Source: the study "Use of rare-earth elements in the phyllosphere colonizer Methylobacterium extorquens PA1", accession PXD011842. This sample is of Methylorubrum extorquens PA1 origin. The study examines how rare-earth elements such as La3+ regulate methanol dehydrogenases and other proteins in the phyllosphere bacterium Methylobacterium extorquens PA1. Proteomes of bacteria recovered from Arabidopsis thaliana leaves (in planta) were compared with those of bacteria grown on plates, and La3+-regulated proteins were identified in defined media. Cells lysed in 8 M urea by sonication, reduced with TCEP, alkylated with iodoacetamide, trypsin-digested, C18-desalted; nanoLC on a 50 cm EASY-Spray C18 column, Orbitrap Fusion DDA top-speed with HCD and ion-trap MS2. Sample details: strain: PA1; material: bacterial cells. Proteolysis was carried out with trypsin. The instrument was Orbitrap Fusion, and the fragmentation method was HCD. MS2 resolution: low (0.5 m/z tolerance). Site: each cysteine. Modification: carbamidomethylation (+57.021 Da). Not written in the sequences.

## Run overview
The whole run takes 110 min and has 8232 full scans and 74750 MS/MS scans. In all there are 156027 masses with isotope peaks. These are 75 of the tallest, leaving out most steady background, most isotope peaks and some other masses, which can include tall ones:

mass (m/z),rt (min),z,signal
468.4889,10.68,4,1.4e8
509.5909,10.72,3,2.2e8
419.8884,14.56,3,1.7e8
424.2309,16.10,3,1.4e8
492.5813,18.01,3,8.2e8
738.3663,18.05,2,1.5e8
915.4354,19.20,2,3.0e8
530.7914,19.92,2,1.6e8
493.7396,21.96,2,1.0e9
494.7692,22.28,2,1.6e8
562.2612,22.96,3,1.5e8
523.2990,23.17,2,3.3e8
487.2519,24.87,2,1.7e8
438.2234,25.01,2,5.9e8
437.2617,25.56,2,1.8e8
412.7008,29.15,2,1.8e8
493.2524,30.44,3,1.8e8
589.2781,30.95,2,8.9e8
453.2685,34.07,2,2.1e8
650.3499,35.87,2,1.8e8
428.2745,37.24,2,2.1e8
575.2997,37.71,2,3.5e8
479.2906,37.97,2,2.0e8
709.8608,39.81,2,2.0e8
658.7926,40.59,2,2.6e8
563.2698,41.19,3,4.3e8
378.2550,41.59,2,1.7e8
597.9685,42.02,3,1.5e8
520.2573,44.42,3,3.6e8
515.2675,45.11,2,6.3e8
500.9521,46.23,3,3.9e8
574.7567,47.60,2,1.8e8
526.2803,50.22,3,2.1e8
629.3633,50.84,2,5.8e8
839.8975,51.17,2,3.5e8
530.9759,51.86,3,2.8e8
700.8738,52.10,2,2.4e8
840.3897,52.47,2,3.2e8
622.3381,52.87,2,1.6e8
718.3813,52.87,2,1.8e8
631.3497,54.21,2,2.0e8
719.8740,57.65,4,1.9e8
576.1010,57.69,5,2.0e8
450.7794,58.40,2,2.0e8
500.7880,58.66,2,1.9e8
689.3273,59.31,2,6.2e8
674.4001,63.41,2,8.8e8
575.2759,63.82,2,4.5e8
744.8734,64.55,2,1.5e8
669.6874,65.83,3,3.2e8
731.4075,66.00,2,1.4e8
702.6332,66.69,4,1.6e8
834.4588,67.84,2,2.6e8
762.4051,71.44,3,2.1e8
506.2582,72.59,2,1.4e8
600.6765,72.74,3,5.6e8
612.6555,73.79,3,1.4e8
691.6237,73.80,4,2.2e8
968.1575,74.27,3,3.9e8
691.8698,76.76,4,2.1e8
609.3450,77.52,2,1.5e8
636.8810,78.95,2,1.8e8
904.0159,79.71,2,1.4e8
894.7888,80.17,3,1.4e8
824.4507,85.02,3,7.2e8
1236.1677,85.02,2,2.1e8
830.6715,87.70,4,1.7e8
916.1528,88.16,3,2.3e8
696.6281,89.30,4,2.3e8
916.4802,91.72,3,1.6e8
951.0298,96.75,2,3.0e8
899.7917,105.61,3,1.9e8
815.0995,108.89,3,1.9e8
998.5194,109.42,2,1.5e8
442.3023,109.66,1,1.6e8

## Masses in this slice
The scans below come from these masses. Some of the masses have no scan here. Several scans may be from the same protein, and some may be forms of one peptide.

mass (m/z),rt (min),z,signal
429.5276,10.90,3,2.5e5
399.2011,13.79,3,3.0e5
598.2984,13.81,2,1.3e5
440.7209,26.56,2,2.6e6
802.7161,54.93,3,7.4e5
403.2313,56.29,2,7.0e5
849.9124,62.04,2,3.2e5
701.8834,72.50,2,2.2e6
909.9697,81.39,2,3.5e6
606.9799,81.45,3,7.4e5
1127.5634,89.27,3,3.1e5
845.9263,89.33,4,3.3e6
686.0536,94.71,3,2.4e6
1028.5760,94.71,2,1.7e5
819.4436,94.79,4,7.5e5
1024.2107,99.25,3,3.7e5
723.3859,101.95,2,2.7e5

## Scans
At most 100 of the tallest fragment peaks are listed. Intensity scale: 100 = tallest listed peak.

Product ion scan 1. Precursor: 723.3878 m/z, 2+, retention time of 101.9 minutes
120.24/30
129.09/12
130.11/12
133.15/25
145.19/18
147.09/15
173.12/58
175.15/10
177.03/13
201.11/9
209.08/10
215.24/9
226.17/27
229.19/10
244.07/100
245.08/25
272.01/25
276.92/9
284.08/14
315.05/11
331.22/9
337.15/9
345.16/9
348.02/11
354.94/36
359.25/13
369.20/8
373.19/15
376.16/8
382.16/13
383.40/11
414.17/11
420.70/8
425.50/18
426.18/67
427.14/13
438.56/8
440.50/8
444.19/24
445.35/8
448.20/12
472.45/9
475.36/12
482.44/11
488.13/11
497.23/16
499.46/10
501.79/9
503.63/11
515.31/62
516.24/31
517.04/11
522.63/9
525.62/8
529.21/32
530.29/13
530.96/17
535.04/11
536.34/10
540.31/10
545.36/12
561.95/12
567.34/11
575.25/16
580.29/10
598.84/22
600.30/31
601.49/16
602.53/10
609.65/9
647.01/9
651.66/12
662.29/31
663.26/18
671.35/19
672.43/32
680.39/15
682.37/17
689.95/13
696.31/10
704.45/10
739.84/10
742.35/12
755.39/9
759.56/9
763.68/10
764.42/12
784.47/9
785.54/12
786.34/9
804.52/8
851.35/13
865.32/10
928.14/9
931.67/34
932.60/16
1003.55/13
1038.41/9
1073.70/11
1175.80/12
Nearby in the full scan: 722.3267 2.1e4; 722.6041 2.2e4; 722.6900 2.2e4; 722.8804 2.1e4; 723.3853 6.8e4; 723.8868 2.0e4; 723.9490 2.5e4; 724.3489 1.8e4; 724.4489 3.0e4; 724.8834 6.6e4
Peak identities:
imm F: 120.24
y1-H2O+: 129.09
y1+: 147.09
b1+: 173.12
y2-H2O+: 226.17
y2+ or a2+: 244.07
b2+: 272.01
a3+: 345.16
b3-H2O+: 354.94
y3+: 359.25
b3+: 373.19
b4-H2O+: 426.18
b4-H2O+ 13C: 427.14
b4+: 444.19
b4+ 13C: 445.35
y4+: 472.45
b5-H2O+: 497.23
b5+: 515.31
y5+: 529.21
y5+ 13C: 530.29
y6+: 600.30
y6+ 13C: 601.49
b6+: 662.29
y7+: 671.35
y8+: 784.47
y9+: 931.67
y9+ 13C: 932.60
y11+: 1073.70
Top candidate: (carb)-EVTAAFLAAGIDPK (very likely)

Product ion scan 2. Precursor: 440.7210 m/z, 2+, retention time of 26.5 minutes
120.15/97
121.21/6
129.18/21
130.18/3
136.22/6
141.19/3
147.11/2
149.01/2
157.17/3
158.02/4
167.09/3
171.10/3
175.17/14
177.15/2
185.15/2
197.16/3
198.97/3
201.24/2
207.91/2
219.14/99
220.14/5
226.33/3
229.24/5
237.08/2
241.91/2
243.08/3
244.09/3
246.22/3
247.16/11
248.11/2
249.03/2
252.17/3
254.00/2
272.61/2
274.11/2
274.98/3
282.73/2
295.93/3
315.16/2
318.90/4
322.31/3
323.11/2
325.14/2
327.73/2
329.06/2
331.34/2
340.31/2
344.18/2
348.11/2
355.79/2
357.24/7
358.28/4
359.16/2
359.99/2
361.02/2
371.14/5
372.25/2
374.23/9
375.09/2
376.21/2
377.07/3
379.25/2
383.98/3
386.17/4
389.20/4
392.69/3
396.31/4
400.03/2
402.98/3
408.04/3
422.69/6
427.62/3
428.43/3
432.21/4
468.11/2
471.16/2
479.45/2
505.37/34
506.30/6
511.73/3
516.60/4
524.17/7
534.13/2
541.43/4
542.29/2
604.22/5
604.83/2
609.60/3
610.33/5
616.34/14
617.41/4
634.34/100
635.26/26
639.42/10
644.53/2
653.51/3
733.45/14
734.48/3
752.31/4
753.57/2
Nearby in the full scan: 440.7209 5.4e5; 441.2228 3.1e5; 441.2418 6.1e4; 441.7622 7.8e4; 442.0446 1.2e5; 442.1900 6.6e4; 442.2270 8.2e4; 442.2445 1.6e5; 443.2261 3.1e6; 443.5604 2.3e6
Peak identities:
y1-H2O+: 157.17
y1+: 175.17
a2+: 219.14
y2+: 246.22
b2+: 247.16
y3-NH3+: 357.24
y3+: 374.23
y3+ 13C: 375.09
y4+: 505.37
y4+ 13C: 506.30
y5-H2O+: 616.34
y5+: 634.34
y6+: 733.45
y6+ 13C: 734.48
Top candidate: FVEMQAR (near certain)

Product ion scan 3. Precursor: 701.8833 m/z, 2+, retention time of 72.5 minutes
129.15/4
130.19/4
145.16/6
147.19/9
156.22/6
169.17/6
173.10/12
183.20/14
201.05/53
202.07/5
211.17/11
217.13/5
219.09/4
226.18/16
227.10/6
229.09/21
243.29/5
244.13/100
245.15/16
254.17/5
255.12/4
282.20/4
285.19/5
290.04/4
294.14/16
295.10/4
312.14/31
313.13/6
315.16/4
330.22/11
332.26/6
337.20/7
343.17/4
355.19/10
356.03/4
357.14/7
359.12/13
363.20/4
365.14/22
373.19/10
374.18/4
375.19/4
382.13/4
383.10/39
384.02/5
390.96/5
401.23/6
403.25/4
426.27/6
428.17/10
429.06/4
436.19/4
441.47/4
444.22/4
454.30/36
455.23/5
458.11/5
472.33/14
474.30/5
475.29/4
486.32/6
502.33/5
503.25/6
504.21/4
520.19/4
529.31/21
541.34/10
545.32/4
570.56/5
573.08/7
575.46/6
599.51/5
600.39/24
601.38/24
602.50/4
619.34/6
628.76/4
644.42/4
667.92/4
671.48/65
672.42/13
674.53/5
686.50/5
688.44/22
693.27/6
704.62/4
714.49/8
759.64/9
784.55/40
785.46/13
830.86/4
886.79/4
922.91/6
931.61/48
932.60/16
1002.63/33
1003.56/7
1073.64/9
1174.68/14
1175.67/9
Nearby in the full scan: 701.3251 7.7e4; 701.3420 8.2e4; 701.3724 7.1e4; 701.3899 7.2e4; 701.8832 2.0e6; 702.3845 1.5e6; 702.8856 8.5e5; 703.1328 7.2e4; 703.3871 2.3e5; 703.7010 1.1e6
Against scan 1, this peptide measures about 43.01 Da lighter. Recurring here: scan 1's y1+, y3+, y5+, y6+, y7+, y8+, y9+ and y11+. Shifted by that mass: that scan's b2+ to 229.09, b3+ to 330.22, b4+ to 401.23, b6+ to 619.34.
Peak identities:
y1-H2O+: 129.15
y1-NH3+: 130.19
y1+: 147.19
a2+: 201.05
b2-H2O+: 211.17
y2-H2O+: 226.18
b2+: 229.09
y2+: 244.13
b3-H2O+: 312.14
b3+: 330.22
y3+: 359.12
a4+: 373.19
b4+: 401.23
a5+: 444.22
b5-H2O+: 454.30
b5-H2O+ 13C: 455.23
b5+ or y4+: 472.33
y5+: 529.31
y6+: 600.39
b6-H2O+: 601.38
b6-H2O+ 13C: 602.50
b6+: 619.34
y7+: 671.48
y7+ 13C: 672.42
b7-H2O+: 714.49
y8+: 784.55
y9+: 931.61
y9+ 13C: 932.60
y10+: 1002.63
y10+ 13C: 1003.56
y11+: 1073.64
y12+: 1174.68
y12+ 13C: 1175.67
Top candidate: EVTAAFLAAGIDPK (near certain)

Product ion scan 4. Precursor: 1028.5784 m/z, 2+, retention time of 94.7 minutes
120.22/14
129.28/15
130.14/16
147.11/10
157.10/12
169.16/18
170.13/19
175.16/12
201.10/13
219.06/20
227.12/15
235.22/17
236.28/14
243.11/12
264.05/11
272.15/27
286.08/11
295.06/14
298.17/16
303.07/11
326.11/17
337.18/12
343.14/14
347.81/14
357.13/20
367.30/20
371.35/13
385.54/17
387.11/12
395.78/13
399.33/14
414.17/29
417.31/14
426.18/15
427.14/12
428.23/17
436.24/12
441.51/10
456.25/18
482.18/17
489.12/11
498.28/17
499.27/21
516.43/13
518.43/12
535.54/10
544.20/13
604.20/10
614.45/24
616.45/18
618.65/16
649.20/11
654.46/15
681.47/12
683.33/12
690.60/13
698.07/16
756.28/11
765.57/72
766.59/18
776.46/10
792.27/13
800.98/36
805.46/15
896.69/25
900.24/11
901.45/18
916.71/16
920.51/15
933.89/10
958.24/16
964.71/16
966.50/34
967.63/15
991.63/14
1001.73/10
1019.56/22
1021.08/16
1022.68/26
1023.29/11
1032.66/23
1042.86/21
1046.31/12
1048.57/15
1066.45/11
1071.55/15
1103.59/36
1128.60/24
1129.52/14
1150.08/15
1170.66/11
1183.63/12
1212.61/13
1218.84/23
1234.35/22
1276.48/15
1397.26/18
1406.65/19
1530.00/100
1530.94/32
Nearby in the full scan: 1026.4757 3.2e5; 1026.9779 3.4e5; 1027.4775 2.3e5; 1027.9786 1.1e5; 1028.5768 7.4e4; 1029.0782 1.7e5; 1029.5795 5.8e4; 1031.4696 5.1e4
Peak identities:
imm F: 120.22
y1-H2O+: 157.10
y1+: 175.16
b2+: 201.10
b3+: 272.15
b4-H2O+: 367.30
a5+: 428.23
b5+: 456.25
a6+: 499.27
y6+: 690.60
y14++: 765.57
y15++: 800.98
y7+: 805.46
precursor-H2O++: 1019.56
y9+: 1032.66
y10+: 1103.59
y11+: 1218.84
y14+: 1530.00
y14+ 13C: 1530.94
Top candidate: AEAIAAPTLDAVKDIVGFVR (near certain)

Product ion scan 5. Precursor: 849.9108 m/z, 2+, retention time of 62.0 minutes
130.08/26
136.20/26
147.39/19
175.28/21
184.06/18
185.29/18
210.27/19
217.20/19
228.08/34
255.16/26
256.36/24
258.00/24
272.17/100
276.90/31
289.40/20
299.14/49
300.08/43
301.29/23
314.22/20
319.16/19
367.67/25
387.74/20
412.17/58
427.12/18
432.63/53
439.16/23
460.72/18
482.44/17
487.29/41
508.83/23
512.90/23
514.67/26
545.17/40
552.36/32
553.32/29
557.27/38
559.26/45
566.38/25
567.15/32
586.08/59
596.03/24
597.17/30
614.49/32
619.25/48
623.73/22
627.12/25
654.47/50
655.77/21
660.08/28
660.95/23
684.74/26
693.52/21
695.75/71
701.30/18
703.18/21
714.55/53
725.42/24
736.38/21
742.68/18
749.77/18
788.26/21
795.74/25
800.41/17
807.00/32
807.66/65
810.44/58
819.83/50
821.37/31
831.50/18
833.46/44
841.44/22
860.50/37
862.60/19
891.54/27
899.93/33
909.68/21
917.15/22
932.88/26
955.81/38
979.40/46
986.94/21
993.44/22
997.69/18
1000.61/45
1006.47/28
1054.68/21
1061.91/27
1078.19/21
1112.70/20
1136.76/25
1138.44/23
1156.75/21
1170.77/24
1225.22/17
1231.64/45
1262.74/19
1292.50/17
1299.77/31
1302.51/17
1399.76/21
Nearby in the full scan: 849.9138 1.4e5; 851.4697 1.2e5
Peak identities:
y1-NH3+: 130.08
imm Y: 136.20
a2+: 272.17
y3+: 319.16
y4+: 482.44
b5+: 545.17
y6+: 596.03
y8+: 810.44
y14+: 1399.76
Top candidate: WITGSNMVVDGGYTAK (very likely)

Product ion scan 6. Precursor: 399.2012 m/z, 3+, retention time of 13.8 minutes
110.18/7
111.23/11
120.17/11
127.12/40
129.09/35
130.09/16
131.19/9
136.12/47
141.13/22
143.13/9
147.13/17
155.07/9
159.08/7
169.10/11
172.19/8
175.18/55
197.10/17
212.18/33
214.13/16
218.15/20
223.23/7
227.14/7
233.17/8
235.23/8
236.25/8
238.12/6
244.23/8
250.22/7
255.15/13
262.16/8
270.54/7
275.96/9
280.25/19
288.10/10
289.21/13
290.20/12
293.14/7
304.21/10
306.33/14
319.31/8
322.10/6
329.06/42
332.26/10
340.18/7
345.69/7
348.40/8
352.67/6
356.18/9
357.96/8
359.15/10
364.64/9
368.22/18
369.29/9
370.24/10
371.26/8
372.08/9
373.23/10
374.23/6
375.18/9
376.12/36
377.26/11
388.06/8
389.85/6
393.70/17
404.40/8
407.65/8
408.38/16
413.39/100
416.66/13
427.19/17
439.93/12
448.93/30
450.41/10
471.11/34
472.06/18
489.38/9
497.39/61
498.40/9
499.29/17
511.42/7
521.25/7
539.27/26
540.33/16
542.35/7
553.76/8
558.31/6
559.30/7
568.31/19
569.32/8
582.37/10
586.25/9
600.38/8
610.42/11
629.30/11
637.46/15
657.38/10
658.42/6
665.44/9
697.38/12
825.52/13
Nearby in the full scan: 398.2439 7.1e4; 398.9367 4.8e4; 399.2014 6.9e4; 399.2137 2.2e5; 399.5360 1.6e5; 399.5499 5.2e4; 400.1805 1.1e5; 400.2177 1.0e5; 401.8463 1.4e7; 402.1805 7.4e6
Peak identities:
y1-H2O+: 129.09
imm Y: 136.12
y1+: 147.13
b2-NH3+: 197.10
b2+: 214.13
y2+: 218.15
b5++: 250.22
y3+: 289.21
b3-H2O+: 293.14
b7++: 329.06
b4+: 368.22
y4+: 376.12
y4+ 13C: 377.26
b5+: 499.29
y5-H2O+: 521.25
y5+: 539.27
b6-H2O+: 568.31
b6-H2O+ 13C: 569.32
b6+: 586.25
y6+: 610.42
b7+: 657.38
y7+: 697.38
Top candidate: GRPGMSAYSAAK (near certain)

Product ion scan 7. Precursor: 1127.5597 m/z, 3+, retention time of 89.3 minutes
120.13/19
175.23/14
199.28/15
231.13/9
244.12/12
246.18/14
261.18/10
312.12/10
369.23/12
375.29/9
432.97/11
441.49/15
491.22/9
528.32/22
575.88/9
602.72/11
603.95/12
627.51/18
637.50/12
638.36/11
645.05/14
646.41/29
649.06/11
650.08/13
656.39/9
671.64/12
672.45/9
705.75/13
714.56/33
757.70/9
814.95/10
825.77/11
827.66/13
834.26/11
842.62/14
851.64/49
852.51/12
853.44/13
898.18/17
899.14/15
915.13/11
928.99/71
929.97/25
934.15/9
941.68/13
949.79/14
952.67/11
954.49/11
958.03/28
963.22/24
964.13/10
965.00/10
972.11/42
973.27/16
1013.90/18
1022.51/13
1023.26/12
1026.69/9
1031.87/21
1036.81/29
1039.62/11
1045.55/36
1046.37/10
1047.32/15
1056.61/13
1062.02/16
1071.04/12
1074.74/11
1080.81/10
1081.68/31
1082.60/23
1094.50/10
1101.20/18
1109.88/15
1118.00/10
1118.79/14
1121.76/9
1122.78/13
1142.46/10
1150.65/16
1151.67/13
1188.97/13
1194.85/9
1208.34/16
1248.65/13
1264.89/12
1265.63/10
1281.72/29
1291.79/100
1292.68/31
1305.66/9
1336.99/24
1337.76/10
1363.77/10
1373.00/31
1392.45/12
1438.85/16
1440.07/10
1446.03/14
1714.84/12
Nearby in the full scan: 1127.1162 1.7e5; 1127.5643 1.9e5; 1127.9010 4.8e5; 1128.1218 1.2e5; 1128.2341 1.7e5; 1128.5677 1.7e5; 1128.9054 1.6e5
Peak identities:
imm F: 120.13
y1+: 175.23
b2-H2O+: 244.12
y2+: 246.18
b4+: 491.22
y6+: 528.32
y13++: 646.41
y9+: 851.64
y9+ 13C: 852.51
b8+: 853.44
b18++: 972.11
b19++: 1045.55
y11+: 1081.68
y11+ 13C: 1082.60
b20++: 1094.50
precursor-H2O+++: 1121.76
b11+ or b21++: 1150.65
y12+: 1194.85
y23++: 1208.34
y24++: 1264.89
b23++: 1265.63
y13+: 1291.79
y13+ 13C: 1292.68
y26++: 1336.99
y14+: 1438.85
y28++: 1446.03
Top candidate: FNNDFAGSILAHGHGEQFFPITEPLIGGPAAR (very likely)

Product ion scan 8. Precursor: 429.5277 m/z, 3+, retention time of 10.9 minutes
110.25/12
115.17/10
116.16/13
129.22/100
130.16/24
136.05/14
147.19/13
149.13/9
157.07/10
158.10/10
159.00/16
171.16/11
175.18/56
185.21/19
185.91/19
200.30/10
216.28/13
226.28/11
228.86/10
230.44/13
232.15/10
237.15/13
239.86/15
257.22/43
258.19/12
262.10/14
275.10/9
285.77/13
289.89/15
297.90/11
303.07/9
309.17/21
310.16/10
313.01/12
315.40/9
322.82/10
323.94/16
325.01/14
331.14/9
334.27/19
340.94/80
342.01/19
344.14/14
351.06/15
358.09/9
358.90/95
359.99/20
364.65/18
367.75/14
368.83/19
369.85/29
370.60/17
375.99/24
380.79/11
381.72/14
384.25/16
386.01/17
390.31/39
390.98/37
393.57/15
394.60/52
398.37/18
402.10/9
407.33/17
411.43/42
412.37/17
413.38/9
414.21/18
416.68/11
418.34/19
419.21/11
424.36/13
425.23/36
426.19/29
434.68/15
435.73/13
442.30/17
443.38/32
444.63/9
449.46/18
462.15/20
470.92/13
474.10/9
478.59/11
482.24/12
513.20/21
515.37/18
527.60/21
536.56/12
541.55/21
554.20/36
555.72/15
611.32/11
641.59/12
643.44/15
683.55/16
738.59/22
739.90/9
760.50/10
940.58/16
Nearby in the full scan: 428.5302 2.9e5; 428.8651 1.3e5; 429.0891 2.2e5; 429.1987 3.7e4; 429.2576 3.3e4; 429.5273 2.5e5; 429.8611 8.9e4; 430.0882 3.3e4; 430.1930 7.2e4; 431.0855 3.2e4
Peak identities:
imm Y: 136.05
y1+: 175.18
y2+: 262.10
b5++: 275.10
b6++: 323.94
y6++: 369.85
y3+: 425.23
y8++: 470.92
b9++: 513.20
y4+: 554.20
Top candidate: MSKSDPSEYSR (near certain)

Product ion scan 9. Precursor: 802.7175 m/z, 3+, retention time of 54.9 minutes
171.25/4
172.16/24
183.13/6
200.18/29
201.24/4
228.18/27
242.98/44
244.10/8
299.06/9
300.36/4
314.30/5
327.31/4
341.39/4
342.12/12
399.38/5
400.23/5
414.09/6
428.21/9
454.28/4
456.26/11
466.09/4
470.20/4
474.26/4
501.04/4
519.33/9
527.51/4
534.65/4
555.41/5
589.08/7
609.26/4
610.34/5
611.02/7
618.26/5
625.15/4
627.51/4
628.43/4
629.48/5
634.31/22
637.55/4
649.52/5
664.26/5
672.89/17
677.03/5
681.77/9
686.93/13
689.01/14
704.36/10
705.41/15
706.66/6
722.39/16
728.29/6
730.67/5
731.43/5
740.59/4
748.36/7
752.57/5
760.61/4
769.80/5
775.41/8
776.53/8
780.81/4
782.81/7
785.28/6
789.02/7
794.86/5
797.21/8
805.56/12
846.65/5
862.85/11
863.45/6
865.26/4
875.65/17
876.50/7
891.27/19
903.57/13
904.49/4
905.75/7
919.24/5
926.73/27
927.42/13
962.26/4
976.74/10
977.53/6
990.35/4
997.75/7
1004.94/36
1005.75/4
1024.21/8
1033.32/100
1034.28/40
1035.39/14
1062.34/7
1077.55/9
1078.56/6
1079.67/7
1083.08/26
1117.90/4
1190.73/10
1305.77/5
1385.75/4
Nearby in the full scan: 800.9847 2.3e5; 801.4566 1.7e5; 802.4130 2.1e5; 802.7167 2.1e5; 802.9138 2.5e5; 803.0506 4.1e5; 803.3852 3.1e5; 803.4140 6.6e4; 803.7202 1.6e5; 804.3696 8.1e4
Peak identities: nothing assigned
Top candidate: no peptide assigned

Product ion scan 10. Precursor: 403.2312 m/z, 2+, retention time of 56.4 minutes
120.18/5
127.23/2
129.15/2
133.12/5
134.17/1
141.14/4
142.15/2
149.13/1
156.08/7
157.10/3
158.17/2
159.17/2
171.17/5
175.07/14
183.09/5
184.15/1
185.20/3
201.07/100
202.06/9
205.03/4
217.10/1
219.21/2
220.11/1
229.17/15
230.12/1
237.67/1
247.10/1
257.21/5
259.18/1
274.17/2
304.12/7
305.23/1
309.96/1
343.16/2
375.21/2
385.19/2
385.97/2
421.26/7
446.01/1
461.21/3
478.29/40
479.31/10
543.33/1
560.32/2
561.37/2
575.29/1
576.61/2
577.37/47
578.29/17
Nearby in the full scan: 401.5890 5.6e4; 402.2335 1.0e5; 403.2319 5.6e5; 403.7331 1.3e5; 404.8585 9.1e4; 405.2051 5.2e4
Peak identities:
imm F: 120.18
y1+: 175.07
a2+: 201.07
b2+: 229.17
y2-NH3+: 257.21
y2+: 274.17
y3+: 421.26
y4-NH3+: 461.21
y4+: 478.29
y4+ 13C: 479.31
y5+: 577.37
y5+ 13C: 578.29
Top candidate: DIVGFVR (very likely)

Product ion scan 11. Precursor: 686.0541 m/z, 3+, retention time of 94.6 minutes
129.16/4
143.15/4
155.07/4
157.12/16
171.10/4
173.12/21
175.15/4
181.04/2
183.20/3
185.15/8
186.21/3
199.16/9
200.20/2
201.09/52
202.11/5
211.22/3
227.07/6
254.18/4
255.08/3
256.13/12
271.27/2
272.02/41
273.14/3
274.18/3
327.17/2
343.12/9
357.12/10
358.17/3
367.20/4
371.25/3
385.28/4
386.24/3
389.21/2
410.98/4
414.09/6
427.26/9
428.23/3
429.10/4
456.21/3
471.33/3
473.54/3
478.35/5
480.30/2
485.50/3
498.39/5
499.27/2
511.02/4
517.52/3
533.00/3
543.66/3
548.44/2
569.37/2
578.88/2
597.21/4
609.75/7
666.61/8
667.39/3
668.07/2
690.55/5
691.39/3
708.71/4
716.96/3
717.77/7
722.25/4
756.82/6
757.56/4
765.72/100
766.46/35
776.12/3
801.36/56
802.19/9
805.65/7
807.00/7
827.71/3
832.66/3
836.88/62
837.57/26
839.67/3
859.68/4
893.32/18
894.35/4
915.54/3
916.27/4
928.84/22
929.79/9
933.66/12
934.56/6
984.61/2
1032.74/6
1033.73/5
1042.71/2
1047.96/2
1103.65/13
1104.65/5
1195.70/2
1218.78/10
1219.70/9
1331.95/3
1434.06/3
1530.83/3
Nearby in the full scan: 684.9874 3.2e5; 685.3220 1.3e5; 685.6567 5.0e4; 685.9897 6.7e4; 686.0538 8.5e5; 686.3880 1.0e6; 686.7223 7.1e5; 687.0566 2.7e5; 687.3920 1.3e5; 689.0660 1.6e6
The same neutral mass as scan 4, in a different charge state and at about the same time. Recurring here: that scan's y1+, y6+, y7+, y9+, y10+, y11+, y14++ and y15++.
Peak identities:
y1-H2O+: 157.12
a2+: 173.12
y1+: 175.15
b2-H2O+: 183.20
b2+: 201.09
b3-H2O+: 254.18
y2-H2O+: 256.13
b3+: 272.02
y2+: 274.18
a4+: 357.12
b4-H2O+: 367.20
b4+: 385.28
b5+: 456.21
y4+: 478.35
y12++: 666.61
y6+: 690.55
y6+ 13C: 691.39
y13++: 716.96
y14++: 765.72
y15++: 801.36
y7+: 805.65
y16++: 836.88
y17++: 893.32
y8-H2O+: 915.54
y18++: 928.84
y8+: 933.66
y8+ 13C: 934.56
y9+: 1032.74
y9+ 13C: 1033.73
y10+: 1103.65
y10+ 13C: 1104.65
y11+: 1218.78
y11+ 13C: 1219.70
y12+: 1331.95
Top candidate: AEAIAAPTLDAVKDIVGFVR (near certain)

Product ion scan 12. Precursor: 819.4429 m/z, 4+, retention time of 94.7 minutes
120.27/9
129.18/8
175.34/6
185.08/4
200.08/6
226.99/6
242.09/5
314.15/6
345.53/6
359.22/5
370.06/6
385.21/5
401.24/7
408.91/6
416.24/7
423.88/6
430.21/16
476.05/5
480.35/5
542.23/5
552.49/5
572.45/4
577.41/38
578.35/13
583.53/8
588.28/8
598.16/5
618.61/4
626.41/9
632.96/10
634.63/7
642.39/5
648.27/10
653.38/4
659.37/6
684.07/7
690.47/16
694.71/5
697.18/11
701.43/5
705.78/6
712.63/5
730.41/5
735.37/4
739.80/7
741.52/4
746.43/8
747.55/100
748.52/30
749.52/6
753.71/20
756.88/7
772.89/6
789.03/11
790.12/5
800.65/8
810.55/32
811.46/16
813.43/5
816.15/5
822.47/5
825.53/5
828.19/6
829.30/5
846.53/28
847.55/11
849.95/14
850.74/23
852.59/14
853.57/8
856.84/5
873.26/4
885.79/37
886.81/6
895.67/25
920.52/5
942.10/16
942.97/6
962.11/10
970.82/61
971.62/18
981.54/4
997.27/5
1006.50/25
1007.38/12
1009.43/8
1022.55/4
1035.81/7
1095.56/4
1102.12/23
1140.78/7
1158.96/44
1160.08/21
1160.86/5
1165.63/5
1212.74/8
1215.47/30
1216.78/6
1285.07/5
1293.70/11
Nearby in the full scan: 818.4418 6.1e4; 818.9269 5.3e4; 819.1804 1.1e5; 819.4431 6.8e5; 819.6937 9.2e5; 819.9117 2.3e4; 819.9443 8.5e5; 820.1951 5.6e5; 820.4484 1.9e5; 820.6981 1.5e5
Peak identities:
imm F: 120.27
y3+: 359.22
b4+: 416.24
y4+: 430.21
y9++: 480.35
y5+: 577.41
y5+ 13C: 578.35
b11++: 583.53
b12++: 632.96
b6+: 642.39
y6+: 690.47
b14++: 697.18
y7+: 747.55
y7+ 13C: 748.52
b15++: 753.71
b16++: 789.03
b24+++: 810.55
y8+: 846.53
y8+ 13C: 847.55
y16++: 849.95
b8+: 852.59
b8+ 13C: 853.57
y17++: 885.79
b18++: 895.67
y18++: 942.10
y19++: 970.82
y20++: 1006.50
b23++: 1158.96
b11+: 1165.63
b24++: 1215.47
Top candidate: AKTDPEPLPSEVAGLAGRPEADNLVGIFAALR (near certain)

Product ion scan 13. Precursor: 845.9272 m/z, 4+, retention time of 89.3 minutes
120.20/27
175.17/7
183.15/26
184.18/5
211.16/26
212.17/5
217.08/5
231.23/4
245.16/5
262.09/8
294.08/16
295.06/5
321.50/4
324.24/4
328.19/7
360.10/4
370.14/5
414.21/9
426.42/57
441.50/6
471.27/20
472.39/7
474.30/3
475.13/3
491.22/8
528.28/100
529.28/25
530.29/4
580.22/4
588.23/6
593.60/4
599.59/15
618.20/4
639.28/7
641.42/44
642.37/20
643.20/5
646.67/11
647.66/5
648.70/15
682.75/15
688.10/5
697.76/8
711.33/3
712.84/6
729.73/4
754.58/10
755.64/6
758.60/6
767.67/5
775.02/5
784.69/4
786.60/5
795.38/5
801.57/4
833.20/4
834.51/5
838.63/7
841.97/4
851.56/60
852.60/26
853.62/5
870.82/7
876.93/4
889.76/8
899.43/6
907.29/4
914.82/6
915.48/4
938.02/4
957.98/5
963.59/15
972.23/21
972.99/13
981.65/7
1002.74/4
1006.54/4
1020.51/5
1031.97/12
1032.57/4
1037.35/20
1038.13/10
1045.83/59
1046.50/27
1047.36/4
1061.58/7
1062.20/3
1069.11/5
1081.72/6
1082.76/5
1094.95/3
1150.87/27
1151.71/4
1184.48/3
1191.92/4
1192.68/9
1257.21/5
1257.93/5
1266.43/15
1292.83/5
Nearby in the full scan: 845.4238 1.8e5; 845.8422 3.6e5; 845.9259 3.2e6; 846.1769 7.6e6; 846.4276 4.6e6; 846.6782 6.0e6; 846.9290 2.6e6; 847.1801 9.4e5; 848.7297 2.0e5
Same neutral mass as scan 7, at another charge and at about the same time. Shared peaks include that scan's b4+, b18++, b19++, y1+, y6+, y9+, y11+ and y13++.
Peak identities:
imm F: 120.20
y1+: 175.17
b2-NH3+: 245.16
b2+: 262.09
y4+: 414.21
y9++: 426.42
y5+: 471.27
y5+ 13C: 472.39
b4+: 491.22
y6+: 528.28
y6+ 13C: 529.28
b17+++: 599.59
y7+: 641.42
y7+ 13C: 642.37
y13++: 646.67
b18+++: 648.70
b19+++: 697.76
y8+: 754.58
y8+ 13C: 755.64
y9+: 851.56
y9+ 13C: 852.60
y10-NH3+ or b18-NH3++: 963.59
b18++: 972.23
b19++: 1045.83
b10-H2O+: 1061.58
y11+: 1081.72
y11+ 13C: 1082.76
b21++: 1150.87
Top candidate: FNNDFAGSILAHGHGEQFFPITEPLIGGPAAR (near certain)

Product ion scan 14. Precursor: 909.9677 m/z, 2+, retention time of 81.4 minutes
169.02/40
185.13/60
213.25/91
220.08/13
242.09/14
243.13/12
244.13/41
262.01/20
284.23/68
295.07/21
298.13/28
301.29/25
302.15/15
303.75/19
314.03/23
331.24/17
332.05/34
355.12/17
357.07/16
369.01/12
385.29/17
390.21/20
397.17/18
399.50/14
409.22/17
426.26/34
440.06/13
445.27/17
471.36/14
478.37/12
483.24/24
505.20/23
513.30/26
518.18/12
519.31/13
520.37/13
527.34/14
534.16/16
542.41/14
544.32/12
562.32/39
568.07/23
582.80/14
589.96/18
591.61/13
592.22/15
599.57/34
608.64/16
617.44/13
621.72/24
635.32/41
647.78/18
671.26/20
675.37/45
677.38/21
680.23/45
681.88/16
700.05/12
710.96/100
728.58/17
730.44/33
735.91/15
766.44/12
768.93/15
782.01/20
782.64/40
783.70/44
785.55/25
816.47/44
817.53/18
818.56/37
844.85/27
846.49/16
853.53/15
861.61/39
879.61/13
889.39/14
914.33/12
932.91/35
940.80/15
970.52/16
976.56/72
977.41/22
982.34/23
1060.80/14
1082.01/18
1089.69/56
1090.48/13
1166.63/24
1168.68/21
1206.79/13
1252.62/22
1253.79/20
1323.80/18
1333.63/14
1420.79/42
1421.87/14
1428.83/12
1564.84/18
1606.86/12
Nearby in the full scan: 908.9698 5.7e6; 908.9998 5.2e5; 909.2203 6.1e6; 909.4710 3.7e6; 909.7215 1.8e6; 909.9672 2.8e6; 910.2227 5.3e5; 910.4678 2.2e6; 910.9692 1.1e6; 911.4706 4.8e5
Peak identities:
a2+: 185.13
b2+: 213.25
b3+: 284.23
y4+: 390.21
b5-H2O+: 478.37
y5+: 505.20
y6-H2O+: 544.32
y6+: 562.32
y7+: 675.37
y14++: 710.96
b7+: 730.44
y17++: 853.53
y9+: 861.61
y10+: 976.56
y10+ 13C: 977.41
y11+: 1089.69
y12+: 1252.62
y12+ 13C: 1253.79
y13+: 1323.80
y14+: 1420.79
y14+ 13C: 1421.87
y16+: 1606.86
Top candidate: LVADPAYIDSVLGDGASR (near certain)

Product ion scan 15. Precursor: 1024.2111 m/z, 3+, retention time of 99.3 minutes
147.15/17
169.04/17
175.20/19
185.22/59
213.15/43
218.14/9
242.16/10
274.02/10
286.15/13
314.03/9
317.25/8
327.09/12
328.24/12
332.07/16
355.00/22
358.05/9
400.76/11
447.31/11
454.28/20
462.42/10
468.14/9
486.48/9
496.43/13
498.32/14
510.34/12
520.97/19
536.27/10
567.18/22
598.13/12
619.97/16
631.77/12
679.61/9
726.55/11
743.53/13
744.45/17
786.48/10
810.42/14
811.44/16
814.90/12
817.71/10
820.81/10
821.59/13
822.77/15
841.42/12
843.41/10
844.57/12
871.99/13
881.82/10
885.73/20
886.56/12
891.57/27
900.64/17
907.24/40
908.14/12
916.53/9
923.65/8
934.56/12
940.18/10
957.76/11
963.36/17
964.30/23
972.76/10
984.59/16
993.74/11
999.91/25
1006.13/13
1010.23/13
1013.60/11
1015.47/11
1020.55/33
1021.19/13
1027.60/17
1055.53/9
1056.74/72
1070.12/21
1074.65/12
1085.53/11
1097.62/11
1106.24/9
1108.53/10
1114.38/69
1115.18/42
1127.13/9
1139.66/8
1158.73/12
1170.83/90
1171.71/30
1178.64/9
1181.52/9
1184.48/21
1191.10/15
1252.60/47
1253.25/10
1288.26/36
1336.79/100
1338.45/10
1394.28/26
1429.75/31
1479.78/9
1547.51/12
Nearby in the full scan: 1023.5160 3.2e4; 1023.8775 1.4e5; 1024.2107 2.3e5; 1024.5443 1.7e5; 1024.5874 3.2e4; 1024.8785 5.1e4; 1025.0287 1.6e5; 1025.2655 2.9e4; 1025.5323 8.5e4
Peak identities:
y1+: 147.15
a2+: 185.22
b2+: 213.15
y3+: 317.25
b5+: 496.43
b6+: 567.18
y7+: 743.53
b8+: 843.41
y19++: 907.24
b10-H2O+ or b21-H2O++: 1027.60
y22++: 1056.74
y23++: 1114.38
y24++: 1170.83
y25++: 1252.60
b14+: 1429.75
Top candidate: LVADPAYIDSVLGDGASRAEAIAAPTLDAVK with an M+1 precursor (near certain)

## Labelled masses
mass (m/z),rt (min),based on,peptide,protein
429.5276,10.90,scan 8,MSKSDPSEYSR,trpS
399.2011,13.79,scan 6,GRPGMSAYSAAK,Short-chain dehydrogenase (A0A1S1PDA8)
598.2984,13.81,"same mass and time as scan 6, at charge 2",GRPGMSAYSAAK,Short-chain dehydrogenase (A0A1S1PDA8)
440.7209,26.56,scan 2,FVEMQAR,trpS
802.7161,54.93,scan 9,no label,-
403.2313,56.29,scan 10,DIVGFVR,trpS
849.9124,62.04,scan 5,WITGSNMVVDGGYTAK,Short-chain dehydrogenase (A0A1S1PDA8)
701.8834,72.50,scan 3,EVTAAFLAAGIDPK,trpS
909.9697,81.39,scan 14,LVADPAYIDSVLGDGASR,trpS
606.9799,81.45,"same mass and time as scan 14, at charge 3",LVADPAYIDSVLGDGASR,trpS
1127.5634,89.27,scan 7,FNNDFAGSILAHGHGEQFFPITEPLIGGPAAR,trpS
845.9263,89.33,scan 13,FNNDFAGSILAHGHGEQFFPITEPLIGGPAAR,trpS
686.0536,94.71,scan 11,AEAIAAPTLDAVKDIVGFVR,trpS
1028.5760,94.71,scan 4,AEAIAAPTLDAVKDIVGFVR,trpS
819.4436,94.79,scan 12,AKTDPEPLPSEVAGLAGRPEADNLVGIFAALR,trpS
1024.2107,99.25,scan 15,LVADPAYIDSVLGDGASRAEAIAAPTLDAVK with an M+1 precursor,trpS
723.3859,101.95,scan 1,(carb)-EVTAAFLAAGIDPK,trpS

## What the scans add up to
- Scans 1, 2, 3, 4, 7, 8, 10, 11, 12, 13, 14 and 15: 9 peptides of Tryptophan--tRNA ligase (trpS, B7KZ02, Methylorubrum extorquens). These scans cover residues 30-36, 65-78, 167-198, 209-219, 236-267 and 308-345 of its 353 residues.
- Scans 5 and 6: 2 peptides of Short-chain dehydrogenase (BK022_02430, A0A1S1PDA8, Methylorubrum extorquens). These scans cover residues 150-161 and 238-253 of its 253 residues.